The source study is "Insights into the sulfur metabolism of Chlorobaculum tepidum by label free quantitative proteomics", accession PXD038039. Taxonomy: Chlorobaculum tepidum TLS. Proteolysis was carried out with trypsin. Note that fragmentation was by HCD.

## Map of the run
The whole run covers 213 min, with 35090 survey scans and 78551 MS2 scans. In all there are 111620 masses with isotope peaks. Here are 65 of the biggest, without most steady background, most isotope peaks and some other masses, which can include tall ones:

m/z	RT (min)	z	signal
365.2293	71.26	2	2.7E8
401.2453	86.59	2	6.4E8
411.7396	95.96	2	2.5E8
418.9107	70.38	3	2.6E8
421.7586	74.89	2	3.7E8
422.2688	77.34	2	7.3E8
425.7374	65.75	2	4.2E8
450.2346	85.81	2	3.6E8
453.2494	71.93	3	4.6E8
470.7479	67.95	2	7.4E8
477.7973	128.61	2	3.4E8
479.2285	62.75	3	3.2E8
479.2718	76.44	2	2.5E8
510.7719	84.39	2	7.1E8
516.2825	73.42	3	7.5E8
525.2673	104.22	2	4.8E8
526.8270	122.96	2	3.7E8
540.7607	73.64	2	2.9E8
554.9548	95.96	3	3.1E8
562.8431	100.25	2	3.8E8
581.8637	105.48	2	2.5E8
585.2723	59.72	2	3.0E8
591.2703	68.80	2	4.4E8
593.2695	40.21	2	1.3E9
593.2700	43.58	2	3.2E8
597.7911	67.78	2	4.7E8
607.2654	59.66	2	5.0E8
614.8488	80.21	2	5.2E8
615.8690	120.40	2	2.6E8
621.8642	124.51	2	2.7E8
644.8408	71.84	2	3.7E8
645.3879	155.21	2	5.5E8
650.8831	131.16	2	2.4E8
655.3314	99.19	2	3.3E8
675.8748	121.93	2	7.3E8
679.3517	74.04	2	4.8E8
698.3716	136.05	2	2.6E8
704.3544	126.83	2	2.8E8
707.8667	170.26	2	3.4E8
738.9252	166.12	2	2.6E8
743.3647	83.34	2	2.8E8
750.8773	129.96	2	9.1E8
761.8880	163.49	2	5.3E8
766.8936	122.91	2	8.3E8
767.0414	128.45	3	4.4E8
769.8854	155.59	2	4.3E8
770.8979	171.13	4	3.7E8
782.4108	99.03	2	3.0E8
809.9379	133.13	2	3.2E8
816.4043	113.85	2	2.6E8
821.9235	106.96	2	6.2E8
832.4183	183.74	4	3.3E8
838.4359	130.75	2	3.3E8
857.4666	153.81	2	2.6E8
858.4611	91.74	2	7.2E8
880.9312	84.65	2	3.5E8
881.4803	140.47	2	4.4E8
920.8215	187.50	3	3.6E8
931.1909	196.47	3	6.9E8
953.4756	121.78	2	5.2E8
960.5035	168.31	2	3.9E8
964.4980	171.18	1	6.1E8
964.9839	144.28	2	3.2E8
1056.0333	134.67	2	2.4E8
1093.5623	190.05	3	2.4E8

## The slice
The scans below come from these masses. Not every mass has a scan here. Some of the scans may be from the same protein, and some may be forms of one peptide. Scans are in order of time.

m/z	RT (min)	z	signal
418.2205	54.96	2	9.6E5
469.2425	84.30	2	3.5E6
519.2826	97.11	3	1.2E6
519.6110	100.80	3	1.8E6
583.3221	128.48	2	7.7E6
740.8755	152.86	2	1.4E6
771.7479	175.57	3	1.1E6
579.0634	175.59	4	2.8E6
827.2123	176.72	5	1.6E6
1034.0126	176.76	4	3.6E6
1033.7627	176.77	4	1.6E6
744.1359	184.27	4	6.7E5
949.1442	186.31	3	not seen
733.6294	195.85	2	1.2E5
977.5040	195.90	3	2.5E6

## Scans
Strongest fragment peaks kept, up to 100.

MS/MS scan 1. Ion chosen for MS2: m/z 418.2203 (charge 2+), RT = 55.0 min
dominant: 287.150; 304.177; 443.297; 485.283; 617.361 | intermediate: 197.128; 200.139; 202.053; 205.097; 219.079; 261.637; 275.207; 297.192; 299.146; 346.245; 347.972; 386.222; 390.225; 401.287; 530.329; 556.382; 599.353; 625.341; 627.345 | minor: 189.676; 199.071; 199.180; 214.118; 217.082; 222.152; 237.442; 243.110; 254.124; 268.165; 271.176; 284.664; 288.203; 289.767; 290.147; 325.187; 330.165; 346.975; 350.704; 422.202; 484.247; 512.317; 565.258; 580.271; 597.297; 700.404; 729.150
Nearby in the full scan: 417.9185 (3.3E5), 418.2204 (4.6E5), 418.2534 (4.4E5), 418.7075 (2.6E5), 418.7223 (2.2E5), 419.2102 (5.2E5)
Candidate sequences: {"AM[+15.9949]SELLR": "99%"}
Protein: Nucleoside triphosphate pyrophosphohydrolase (mazG, Q8KAR9)
Fragment assignments:
ion	m/z
y5	617.361
y3	401.287
y4	530.329
prec-CH4SO 2+	386.222
y5-H2O	599.353
b2	219.079
y2-NH3	271.176
internal SEL	330.165
y4-H2O	512.317
y2	288.203

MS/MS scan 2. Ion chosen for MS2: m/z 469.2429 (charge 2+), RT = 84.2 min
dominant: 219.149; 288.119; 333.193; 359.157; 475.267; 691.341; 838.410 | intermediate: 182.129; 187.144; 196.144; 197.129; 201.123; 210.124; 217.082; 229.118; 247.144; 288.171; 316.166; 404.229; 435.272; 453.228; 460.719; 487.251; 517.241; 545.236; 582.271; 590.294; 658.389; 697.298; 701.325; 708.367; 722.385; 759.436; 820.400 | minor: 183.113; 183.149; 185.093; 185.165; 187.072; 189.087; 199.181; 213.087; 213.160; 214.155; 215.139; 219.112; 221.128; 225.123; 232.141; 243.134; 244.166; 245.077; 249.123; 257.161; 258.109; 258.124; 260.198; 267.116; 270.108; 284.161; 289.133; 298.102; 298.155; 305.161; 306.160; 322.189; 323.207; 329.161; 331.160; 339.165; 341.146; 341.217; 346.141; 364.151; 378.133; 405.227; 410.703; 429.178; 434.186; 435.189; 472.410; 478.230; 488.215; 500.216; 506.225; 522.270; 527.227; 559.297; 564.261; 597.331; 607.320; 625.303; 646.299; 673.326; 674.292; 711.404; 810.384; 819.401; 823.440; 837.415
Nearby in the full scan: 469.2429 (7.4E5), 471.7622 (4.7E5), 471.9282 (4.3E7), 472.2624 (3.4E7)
Candidate sequences: {"VFTDAAWK": "99%"}
Protein: Glycosyltransferase (CT0344, Q8KFI2)
Fragment assignments:
ion	m/z
a2	219.149
y6	691.341
y2	333.193
y7	838.410
internal TDAA	359.157
y4	475.267
internal TDA	288.119
b2	247.144
y3	404.229
y5	590.294
y7-H2O	820.400
y2-NH3	316.166
internal DAA	258.109
internal FTDA	435.189
internal FTD	364.151
y6-H2O	673.326
internal FTD-H2O	346.141
y7-H2O 2+	410.703
internal AAW	329.161
internal TDA-H2O	270.108
Looks chimeric with: VETGDIFR, 2+, precursor 468.74. Ions: b2 229.118, y2 322.189, y3 435.272, y5 607.320, y6 708.367, y7 837.415

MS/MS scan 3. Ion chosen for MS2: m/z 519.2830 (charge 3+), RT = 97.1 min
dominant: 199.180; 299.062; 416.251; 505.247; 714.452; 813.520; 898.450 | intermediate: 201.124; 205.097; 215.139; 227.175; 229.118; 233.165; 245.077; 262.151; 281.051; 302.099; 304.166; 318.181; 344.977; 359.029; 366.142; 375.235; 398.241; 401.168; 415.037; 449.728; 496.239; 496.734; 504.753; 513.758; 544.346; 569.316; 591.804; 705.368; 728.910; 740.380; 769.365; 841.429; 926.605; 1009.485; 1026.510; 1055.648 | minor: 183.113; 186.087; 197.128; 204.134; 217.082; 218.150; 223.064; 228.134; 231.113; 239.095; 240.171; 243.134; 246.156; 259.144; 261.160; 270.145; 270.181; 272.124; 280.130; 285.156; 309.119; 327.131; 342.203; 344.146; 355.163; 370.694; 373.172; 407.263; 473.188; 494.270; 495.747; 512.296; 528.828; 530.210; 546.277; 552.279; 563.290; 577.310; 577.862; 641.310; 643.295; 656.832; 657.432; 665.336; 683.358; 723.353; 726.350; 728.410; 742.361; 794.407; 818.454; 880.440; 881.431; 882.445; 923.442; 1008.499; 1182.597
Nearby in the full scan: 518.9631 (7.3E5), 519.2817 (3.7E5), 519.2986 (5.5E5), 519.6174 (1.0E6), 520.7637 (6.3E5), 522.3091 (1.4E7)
Candidate sequences: {"ILFGVQGTGNGHISR": "99%"}
Protein: Glycosyltransferase (CT0344, Q8KFI2)
Fragment assignments:
ion	m/z
y9	898.450
a2	199.180
y10-NH3 2+	505.247
b2	227.175
y10	1026.510
y10-H2O 2+	504.753
y7	740.380
y2	262.151
y8	841.429
y10-NH3	1009.485
y5	569.316
y9 2+	449.728
y3	375.235
internal FGV	304.166
y10 2+	513.758
y12 2+	591.804
internal LFG	318.181
y10-H2O	1008.499
y6	683.358
y12	1182.597
y4	512.296
y9-H2O	880.440
y13 2+	665.336
y11 2+	563.290
y9-NH3	881.431
y7-NH3	723.353
internal GVQ	285.156
y7 2+	370.694

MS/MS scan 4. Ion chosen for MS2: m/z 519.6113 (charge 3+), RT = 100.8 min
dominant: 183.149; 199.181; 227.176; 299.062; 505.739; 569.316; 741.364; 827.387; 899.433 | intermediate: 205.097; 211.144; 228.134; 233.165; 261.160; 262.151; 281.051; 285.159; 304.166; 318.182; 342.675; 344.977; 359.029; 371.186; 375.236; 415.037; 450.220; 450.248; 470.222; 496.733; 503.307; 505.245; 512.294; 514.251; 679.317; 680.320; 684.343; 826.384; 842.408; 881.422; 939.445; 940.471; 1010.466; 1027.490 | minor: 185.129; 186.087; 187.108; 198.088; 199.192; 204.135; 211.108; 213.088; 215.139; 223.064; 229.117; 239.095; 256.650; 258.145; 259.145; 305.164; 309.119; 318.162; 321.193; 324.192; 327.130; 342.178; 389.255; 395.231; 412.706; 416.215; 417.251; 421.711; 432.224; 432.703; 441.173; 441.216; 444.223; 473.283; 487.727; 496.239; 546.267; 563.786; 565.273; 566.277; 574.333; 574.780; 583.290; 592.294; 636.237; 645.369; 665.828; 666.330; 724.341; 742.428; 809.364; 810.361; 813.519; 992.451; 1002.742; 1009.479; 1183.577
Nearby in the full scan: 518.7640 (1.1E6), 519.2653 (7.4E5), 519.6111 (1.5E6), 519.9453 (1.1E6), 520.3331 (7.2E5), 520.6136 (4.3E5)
Relative to scan 3, the neutral mass is about 0.98 Da heavier. The peaks in common include scan 3's b2, y2, y3, y4 and y5. Shifted by that mass, divided by the ion's charge: scan 3's y6 to 684.343, y7 to 741.364, y7 2+ to 371.186, y8 to 842.408, y9 to 899.433.
Candidate sequences: {"ILFGVQGTGN[+0.9840]GHISR": "99%"}
Protein: Glycosyltransferase (CT0344, Q8KFI2)
Fragment assignments:
ion	m/z
a2	199.181
y9	899.433
y5	569.316
y10-NH3 2+	505.739
y7	741.364
b2	227.176
y10-H2O 2+	505.245
y8	842.408
internal FG	205.097
y2	262.151
y6	684.343
internal LF-CO	233.165
y10-NH3	1010.466
y10	1027.490
y3	375.236
y7 2+	371.186
y9 2+	450.220
internal LF	261.160
internal FGV	304.166
y9-H2O	881.422
internal LFG	318.182
internal VQ	228.134
y6 2+	342.675
y5 2+	285.159
y4	512.294
y10 2+	514.251
y6-H2O	666.330
y10-H2O	1009.479
y9-H2O 2+	441.216
internal QG	186.087
y12 2+	592.294
y12	1183.577
y8 2+	421.711
internal LFGV	417.251
y8-H2O 2+	412.706
y11 2+	563.786
y13 2+	665.828
internal GVQG	342.178
b12-NH3 2+	583.290
internal FGVQ	432.224
y13 3+	444.223
y7-NH3	724.341
y4 2+	256.650

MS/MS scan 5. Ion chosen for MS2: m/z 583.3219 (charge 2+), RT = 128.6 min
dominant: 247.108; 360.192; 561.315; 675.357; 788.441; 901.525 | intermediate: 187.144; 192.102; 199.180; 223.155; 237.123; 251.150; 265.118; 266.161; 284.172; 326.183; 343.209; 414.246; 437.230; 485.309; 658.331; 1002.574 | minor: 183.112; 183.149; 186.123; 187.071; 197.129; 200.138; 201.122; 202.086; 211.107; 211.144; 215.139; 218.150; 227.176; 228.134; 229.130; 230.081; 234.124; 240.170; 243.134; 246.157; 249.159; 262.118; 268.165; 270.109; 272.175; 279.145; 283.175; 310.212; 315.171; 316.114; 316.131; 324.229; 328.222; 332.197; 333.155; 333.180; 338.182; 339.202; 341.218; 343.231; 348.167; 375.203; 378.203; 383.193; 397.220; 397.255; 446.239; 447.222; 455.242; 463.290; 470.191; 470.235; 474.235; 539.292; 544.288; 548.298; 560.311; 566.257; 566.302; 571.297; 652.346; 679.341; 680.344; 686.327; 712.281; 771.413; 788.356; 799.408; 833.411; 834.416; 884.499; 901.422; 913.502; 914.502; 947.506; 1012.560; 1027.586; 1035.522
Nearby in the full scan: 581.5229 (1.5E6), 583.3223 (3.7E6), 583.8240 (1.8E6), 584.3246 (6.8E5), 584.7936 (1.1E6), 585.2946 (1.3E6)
Candidate sequences: {"YTLLNFAPAR": "99%"}
Protein: Glycosyltransferase (CT0344, Q8KFI2)
Fragment assignments:
ion	m/z
y6	675.357
y7	788.441
y8	901.525
b2-H2O	247.108
b3-H2O	360.192
y5	561.315
y4	414.246
a2	237.123
y3	343.209
b2	265.118
y3-NH3	326.183
y9	1002.574
internal LL-CO	199.180
y6-NH3	658.331
internal TL-CO	187.144
internal TL	215.139
y7-NH3	771.413
internal LL	227.176
b3	378.203
internal NF-CO	234.124
internal LLN	341.218
internal NF	262.118
y8-NH3	884.499
y4-NH3	397.220
internal LN	228.134
y2	246.157
internal NFA	333.155
internal LNF	375.203
internal TL-H2O	197.129
y6 2+	338.182
internal LNFA	446.239
internal TLL	328.222
y5-NH3	544.288
y2-NH3	229.130
internal LN-CO	200.138
internal TLL-H2O	310.212

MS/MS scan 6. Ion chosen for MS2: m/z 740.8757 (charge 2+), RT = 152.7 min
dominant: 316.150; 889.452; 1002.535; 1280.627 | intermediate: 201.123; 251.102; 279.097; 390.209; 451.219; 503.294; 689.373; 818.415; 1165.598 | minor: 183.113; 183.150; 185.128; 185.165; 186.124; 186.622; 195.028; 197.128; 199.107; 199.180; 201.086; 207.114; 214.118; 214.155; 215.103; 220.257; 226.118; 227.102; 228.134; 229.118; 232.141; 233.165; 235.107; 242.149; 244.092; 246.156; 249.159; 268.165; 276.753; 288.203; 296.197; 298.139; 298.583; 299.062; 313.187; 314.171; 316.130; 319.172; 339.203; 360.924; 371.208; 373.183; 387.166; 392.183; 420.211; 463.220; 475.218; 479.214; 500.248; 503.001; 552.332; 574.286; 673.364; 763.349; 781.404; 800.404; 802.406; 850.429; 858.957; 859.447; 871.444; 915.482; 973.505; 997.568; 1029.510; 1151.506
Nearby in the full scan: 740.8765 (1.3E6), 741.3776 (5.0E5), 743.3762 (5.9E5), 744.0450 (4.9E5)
Candidate sequences: {"TVDYIAEWIASGR": "99%"}
Protein: Glycosyltransferase (CT0344, Q8KFI2)
Fragment assignments:
ion	m/z
y8	889.452
y11	1280.627
b3	316.150
y9	1002.535
y6	689.373
y7	818.415
b2	201.123
y10	1165.598
y4	390.209
y5	503.294
internal DY	279.097
internal DY-CO	251.102
a4	451.219
y3	319.172
b4	479.214
internal AEW	387.166
internal DYI	392.183
y2	232.141
b3-H2O	298.139
internal IA	185.128
internal EW	316.130
internal IAE	314.171
internal AE	201.086
y8-H2O	871.444
internal WIA	371.208
internal IAEW	500.248
b5-H2O	574.286
y7-H2O	800.404
internal VD	215.103
y4-NH3	373.183
b2-H2O	183.113
internal DYIA	463.220

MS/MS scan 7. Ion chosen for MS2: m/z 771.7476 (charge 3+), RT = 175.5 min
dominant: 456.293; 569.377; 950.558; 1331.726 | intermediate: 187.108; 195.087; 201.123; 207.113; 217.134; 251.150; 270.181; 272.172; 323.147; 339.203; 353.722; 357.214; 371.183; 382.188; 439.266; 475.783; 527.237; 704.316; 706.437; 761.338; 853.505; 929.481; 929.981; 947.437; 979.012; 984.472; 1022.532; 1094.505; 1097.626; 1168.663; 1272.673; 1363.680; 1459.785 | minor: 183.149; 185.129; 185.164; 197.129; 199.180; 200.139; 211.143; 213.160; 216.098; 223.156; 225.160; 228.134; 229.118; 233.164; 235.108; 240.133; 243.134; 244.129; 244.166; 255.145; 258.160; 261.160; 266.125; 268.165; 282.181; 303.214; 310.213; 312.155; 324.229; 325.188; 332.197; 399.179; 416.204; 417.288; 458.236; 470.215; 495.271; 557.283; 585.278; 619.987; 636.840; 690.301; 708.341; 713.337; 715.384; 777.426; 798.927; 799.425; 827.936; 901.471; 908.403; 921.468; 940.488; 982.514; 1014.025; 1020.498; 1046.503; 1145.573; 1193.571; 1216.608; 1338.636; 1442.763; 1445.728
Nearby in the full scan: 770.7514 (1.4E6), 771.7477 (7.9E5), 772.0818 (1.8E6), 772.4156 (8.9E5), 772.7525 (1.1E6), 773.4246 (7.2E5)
Candidate sequences: {"GIVSVGFGHQYAFPFHIPIAR": "99%"}
Protein: Glycosyltransferase (CT0344, Q8KFI2)
Fragment assignments:
ion	m/z
y4	456.293
y8	950.558
y11	1331.726
y5	569.377
y9	1097.626
y6	706.437
y10	1168.663
b4-H2O	339.203
y12	1459.785
y18 2+	1022.532
b17 2+ isotope	929.981
y7	853.505
b3	270.181
b17 2+	929.481
internal VS	187.108
internal PFH	382.188
b13	1363.680
y8 2+	475.783
y4-NH3	439.266
b4	357.214
internal GH	195.087
y17 2+	979.012
internal GHQ	323.147
internal YA-CO	207.113
internal HI	251.150
y6 2+	353.722
b10	982.514
internal HI-CO	223.156
internal IP-CO	183.149
internal HQ	266.125
b12	1216.608
y12-NH3	1442.763
internal GFGH	399.179
internal PFHI	495.271
y18-NH3 2+	1014.025
y13 2+ isotope	799.425
internal IV-CO	185.164
internal IP	211.143
internal SVG	244.129
b11	1145.573
y13 2+	798.927
internal YA	235.108
internal IPI	324.229
internal IV	213.160
internal PIA	282.181
internal IA	185.129
internal FGHQ	470.215

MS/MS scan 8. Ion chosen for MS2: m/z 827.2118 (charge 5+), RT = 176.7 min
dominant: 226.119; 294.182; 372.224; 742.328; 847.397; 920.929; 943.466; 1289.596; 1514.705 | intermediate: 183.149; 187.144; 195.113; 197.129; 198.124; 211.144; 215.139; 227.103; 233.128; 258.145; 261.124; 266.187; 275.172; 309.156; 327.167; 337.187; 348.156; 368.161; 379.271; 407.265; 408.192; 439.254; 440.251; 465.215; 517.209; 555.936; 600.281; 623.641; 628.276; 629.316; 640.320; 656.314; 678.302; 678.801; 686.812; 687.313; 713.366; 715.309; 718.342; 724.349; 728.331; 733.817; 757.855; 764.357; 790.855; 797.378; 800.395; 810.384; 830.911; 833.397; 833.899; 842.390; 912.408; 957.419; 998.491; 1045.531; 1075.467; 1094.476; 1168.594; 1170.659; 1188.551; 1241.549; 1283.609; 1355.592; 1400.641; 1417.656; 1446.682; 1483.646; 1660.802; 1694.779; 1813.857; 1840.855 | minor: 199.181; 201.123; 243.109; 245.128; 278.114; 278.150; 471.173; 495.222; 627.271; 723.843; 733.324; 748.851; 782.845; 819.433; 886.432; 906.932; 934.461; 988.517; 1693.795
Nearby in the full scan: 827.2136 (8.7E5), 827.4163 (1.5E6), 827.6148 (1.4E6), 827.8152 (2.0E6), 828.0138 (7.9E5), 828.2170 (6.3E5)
Candidate sequences: {"YNAGLHWDHFNQPIFPPVIPQTLYDAVRPEEDPQK": "99%"}
Protein: Glycosyltransferase (CT0344, Q8KFI2)
Fragment assignments:
ion	m/z
y3	372.224
internal QP	226.119
b12 2+	742.328
internal PPV	294.182
y16 2+	943.466
b14 2+	847.397
b15 2+	920.929
y14 2+	830.911
b12	1483.646
internal PPVI	407.265
internal PI-CO	183.149
b13 2+	790.855
b15	1840.855
internal PQT	327.167
b7	842.390
internal PV	197.129
b15-NH3 2+	912.408
internal QP-CO	198.124
y12	1446.682
internal PI	211.144
internal PP	195.113
internal PQT-H2O	309.156
b12-NH3 2+	733.817
b11	1355.592
y2-NH3	258.145
y10	1168.594
y14	1660.802
y2	275.172
b10	1241.549
y16 3+	629.316
b11 2+ isotope	678.801
b11 2+	678.302
b8	957.419
b9	1094.476
internal TL-CO	187.144
y11	1283.609
internal TL	215.139
internal PE	227.103
y12 2+ isotope	724.349
internal PQTLYD	718.342
internal IPQT	440.251
y8	998.491
b27 3+	1045.531
b6	656.314
b12-H2O 2+	733.324
y16-H2O 2+	934.461
internal PEED	471.173
b12 3+	495.222
b2	278.114
internal FP	245.128
y12 2+	723.843
internal NQ	243.109
y15-NH3 2+	886.432
b14	1693.795

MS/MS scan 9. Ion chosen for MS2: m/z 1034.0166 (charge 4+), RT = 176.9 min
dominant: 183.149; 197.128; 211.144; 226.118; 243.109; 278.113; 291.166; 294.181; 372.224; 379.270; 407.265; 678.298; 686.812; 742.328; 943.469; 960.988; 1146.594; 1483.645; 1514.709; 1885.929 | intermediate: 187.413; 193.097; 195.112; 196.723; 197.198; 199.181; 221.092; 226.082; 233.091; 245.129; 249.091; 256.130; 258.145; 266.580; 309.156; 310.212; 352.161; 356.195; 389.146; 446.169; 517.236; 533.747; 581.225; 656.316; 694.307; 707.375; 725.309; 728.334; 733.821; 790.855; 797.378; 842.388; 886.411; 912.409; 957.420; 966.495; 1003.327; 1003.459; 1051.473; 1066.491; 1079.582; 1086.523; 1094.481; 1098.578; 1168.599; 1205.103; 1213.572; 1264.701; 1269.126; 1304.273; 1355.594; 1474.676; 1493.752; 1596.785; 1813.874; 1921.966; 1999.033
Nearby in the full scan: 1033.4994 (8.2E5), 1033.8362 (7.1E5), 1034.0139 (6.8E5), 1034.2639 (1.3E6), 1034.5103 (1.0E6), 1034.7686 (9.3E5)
Candidate sequences: {"YNAGLHWDHFNQPIFPPVIPQTLYDAVRPEEDPQK with an M+1 precursor": "90%"}
Protein: Glycosyltransferase (CT0344, Q8KFI2)
Fragment assignments:
ion	m/z
internal PPV	294.181
y3	372.224
y16	1885.929
b12 2+	742.328
internal PPVI	407.265
y20 2+	1146.594
y16 2+	943.469
internal NAG	243.109
b11 2+	678.298
b12	1483.645
b2	278.113
b8	957.420
y10	1168.599
internal PVI	310.212
b12-NH3 2+	733.821
b13 2+	790.855
b6	656.316
b7	842.388
b9	1094.481
b11	1355.594
b15-NH3 2+	912.409
a9	1066.491
y2-NH3	258.145
b4-NH3	389.146
internal NAGL	356.195

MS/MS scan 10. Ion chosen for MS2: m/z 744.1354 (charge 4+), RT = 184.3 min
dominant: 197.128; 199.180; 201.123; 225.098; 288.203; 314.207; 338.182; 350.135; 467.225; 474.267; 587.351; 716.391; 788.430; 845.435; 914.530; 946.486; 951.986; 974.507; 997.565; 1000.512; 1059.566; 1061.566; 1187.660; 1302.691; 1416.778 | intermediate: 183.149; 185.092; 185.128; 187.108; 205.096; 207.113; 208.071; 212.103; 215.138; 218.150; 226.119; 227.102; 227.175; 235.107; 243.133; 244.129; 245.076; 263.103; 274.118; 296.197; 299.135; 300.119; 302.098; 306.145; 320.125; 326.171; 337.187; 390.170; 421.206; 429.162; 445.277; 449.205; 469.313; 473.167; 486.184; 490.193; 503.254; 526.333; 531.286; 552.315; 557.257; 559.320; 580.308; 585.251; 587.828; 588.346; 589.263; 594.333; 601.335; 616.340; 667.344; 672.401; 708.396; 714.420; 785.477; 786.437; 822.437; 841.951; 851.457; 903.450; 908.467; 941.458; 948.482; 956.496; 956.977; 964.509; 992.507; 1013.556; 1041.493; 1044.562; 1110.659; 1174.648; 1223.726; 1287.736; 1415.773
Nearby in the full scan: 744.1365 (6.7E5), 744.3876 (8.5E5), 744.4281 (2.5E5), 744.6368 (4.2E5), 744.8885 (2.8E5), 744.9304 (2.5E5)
Candidate sequences: {"KVAGIGFDWPSDEGVLDKLTEEIGELR": "99%"}
Protein: Nucleoside triphosphate pyrophosphohydrolase (mazG, Q8KAR9)
Fragment assignments:
ion	m/z
y8	946.486
b8	788.430
y9	1059.566
y18 2+	1000.512
y4	474.267
y5	587.351
y2	288.203
b9	974.507
y17 2+	951.986
y11	1302.691
y6	716.391
y12 isotope	1416.778
y10	1187.660
y7	845.435
b5	469.313
y12	1415.773
y14 2+	786.437
internal PSD	300.119
y16 2+	908.467
y18 3+	667.344
internal PSDEGV	585.251
internal PSDE	429.162
y10 2+	594.333
y12 2+	708.396
internal PSDEG	486.184
internal GFD	320.125
y15-H2O 2+	841.951
b9-H2O	956.496
b6	526.333
internal DEG	302.098
Looks chimeric with: TVLIM[+15.9949]ELINNIAK, 2+, precursor 744.43. Ions: b2 201.123, y2 218.150, b3 314.207, y4 445.277, y5 559.320, y6 672.401, y8 914.530, y9 1061.566, y10 1174.648, y11 1287.736

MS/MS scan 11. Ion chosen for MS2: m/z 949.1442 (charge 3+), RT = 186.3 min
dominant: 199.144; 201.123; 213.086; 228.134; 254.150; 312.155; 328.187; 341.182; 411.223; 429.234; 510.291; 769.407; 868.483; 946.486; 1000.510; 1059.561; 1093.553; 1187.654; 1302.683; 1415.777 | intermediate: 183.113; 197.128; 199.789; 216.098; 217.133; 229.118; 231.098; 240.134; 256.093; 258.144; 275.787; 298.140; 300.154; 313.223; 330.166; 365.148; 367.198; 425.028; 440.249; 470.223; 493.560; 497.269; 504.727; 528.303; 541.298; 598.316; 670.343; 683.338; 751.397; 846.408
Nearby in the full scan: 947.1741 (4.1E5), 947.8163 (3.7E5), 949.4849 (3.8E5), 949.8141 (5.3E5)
Compared with scan 10, the neutral mass is about 128.10 Da lighter. The peaks in common include that scan's y8, y9, y10, y11, y12 and y18 2+. Moved by the same mass: scan 10's b9 to 846.408 (b8 here).
Candidate sequences: {"VAGIGFDWPSDEGVLDKLTEEIGELR": "90%"}
Protein: Nucleoside triphosphate pyrophosphohydrolase (mazG, Q8KAR9)
Fragment assignments:
ion	m/z
y18 2+	1000.510
b3	228.134
y10	1187.654
y8	946.486
y11	1302.683
y9	1059.561
y19 2+	1093.553
y12	1415.777
internal VLD	328.187
internal EIG	300.154
b8	846.408

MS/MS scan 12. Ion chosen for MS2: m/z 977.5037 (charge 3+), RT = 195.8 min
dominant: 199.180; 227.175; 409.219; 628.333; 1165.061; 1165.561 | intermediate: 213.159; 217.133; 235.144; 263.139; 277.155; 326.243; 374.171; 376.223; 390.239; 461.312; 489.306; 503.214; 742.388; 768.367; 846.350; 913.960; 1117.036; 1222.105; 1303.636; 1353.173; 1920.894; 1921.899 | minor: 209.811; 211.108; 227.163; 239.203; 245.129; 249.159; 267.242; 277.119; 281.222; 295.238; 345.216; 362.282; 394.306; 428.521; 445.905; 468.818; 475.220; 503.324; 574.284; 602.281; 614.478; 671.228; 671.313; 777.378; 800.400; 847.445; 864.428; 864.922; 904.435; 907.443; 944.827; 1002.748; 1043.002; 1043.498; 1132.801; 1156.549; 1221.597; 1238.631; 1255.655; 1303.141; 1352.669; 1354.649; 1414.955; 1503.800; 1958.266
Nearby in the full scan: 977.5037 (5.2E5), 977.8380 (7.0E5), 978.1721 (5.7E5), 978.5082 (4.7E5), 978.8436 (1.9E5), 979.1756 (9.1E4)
Candidate sequences: {"ILVYLPFEEVEDIDAFLRPFDAYR": "99%"}
Protein: Glycosyltransferase (CT0344, Q8KFI2)
Fragment assignments:
ion	m/z
y19 2+ isotope	1165.561
b2	227.175
y3	409.219
y19 2+	1165.061
a2	199.180
y10 2+	628.333
y12 2+	742.388
y21 2+ isotope	1303.636
internal LVY	376.223
b3	326.243
internal YL	277.155
y6	768.367
internal PF-CO	217.133
internal VY	263.139
y20 2+ isotope	1222.105
internal PFE	374.171
internal VY-CO	235.144
b4	489.306
y22 2+ isotope	1353.173
internal PFEE	503.214
a4	461.312
internal LV	213.159
y15 2+	913.960
y17 2+ isotope	1043.498
internal PF	245.129
internal YL-CO	249.159
y21 2+	1303.141
y20 2+	1221.597
y10	1255.655
y19-NH3 2+	1156.549
y10-NH3	1238.631
y7-NH3	907.443
y17 2+	1043.002
y14 2+ isotope	864.922
internal PFEEV	602.281
internal FE	277.119
y22 2+	1352.669
y5	671.313
y14 2+	864.428

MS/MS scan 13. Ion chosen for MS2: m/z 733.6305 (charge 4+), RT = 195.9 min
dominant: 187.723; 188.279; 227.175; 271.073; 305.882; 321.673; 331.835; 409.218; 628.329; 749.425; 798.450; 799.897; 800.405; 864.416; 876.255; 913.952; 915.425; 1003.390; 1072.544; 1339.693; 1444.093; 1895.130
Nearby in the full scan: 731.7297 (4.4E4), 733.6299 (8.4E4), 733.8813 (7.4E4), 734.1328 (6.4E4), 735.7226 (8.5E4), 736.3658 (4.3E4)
Candidate sequences: {"ILVYLPFEEVEDIDAFLRPFDAYR with an M+1 precursor": "90%"}
Protein: Glycosyltransferase (CT0344, Q8KFI2)
Fragment assignments:
ion	m/z
y14 2+	864.416
y10 2+	628.329
y13 2+ isotope	800.405
y3	409.218
y13 2+	799.897
y15 2+	913.952
b2	227.175

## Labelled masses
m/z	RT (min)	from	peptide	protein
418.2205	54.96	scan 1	AM[+15.9949]SELLR	mazG
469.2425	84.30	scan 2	VFTDAAWK	Glycosyltransferase (Q8KFI2)
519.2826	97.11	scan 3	ILFGVQGTGNGHISR	Glycosyltransferase (Q8KFI2)
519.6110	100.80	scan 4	ILFGVQGTGN[+0.9840]GHISR	Glycosyltransferase (Q8KFI2)
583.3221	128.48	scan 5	YTLLNFAPAR	Glycosyltransferase (Q8KFI2)
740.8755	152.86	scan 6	TVDYIAEWIASGR	Glycosyltransferase (Q8KFI2)
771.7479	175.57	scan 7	GIVSVGFGHQYAFPFHIPIAR	Glycosyltransferase (Q8KFI2)
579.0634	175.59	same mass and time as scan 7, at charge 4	GIVSVGFGHQYAFPFHIPIAR	Glycosyltransferase (Q8KFI2)
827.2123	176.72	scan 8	YNAGLHWDHFNQPIFPPVIPQTLYDAVRPEEDPQK	Glycosyltransferase (Q8KFI2)
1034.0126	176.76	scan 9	YNAGLHWDHFNQPIFPPVIPQTLYDAVRPEEDPQK with an M+1 precursor	Glycosyltransferase (Q8KFI2)
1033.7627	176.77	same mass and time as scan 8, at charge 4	YNAGLHWDHFNQPIFPPVIPQTLYDAVRPEEDPQK	Glycosyltransferase (Q8KFI2)
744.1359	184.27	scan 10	KVAGIGFDWPSDEGVLDKLTEEIGELR	mazG
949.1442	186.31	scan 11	VAGIGFDWPSDEGVLDKLTEEIGELR	mazG
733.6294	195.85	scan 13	ILVYLPFEEVEDIDAFLRPFDAYR with an M+1 precursor	Glycosyltransferase (Q8KFI2)
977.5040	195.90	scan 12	ILVYLPFEEVEDIDAFLRPFDAYR	Glycosyltransferase (Q8KFI2)

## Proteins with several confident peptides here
- Scans 1, 10 and 11: 3 peptides of Nucleoside triphosphate pyrophosphohydrolase (mazG, Q8KAR9). These scans cover residues 155-161 and 168-194 of its 272 residues.
- Scans 2, 3, 4, 5, 6, 7, 8, 9, 12 and 13: 7 peptides of Glycosyltransferase (CT0344, Q8KFI2). These scans cover residues 82-96, 192-212, 219-287, 394-406 and 412-419 of its 428 residues.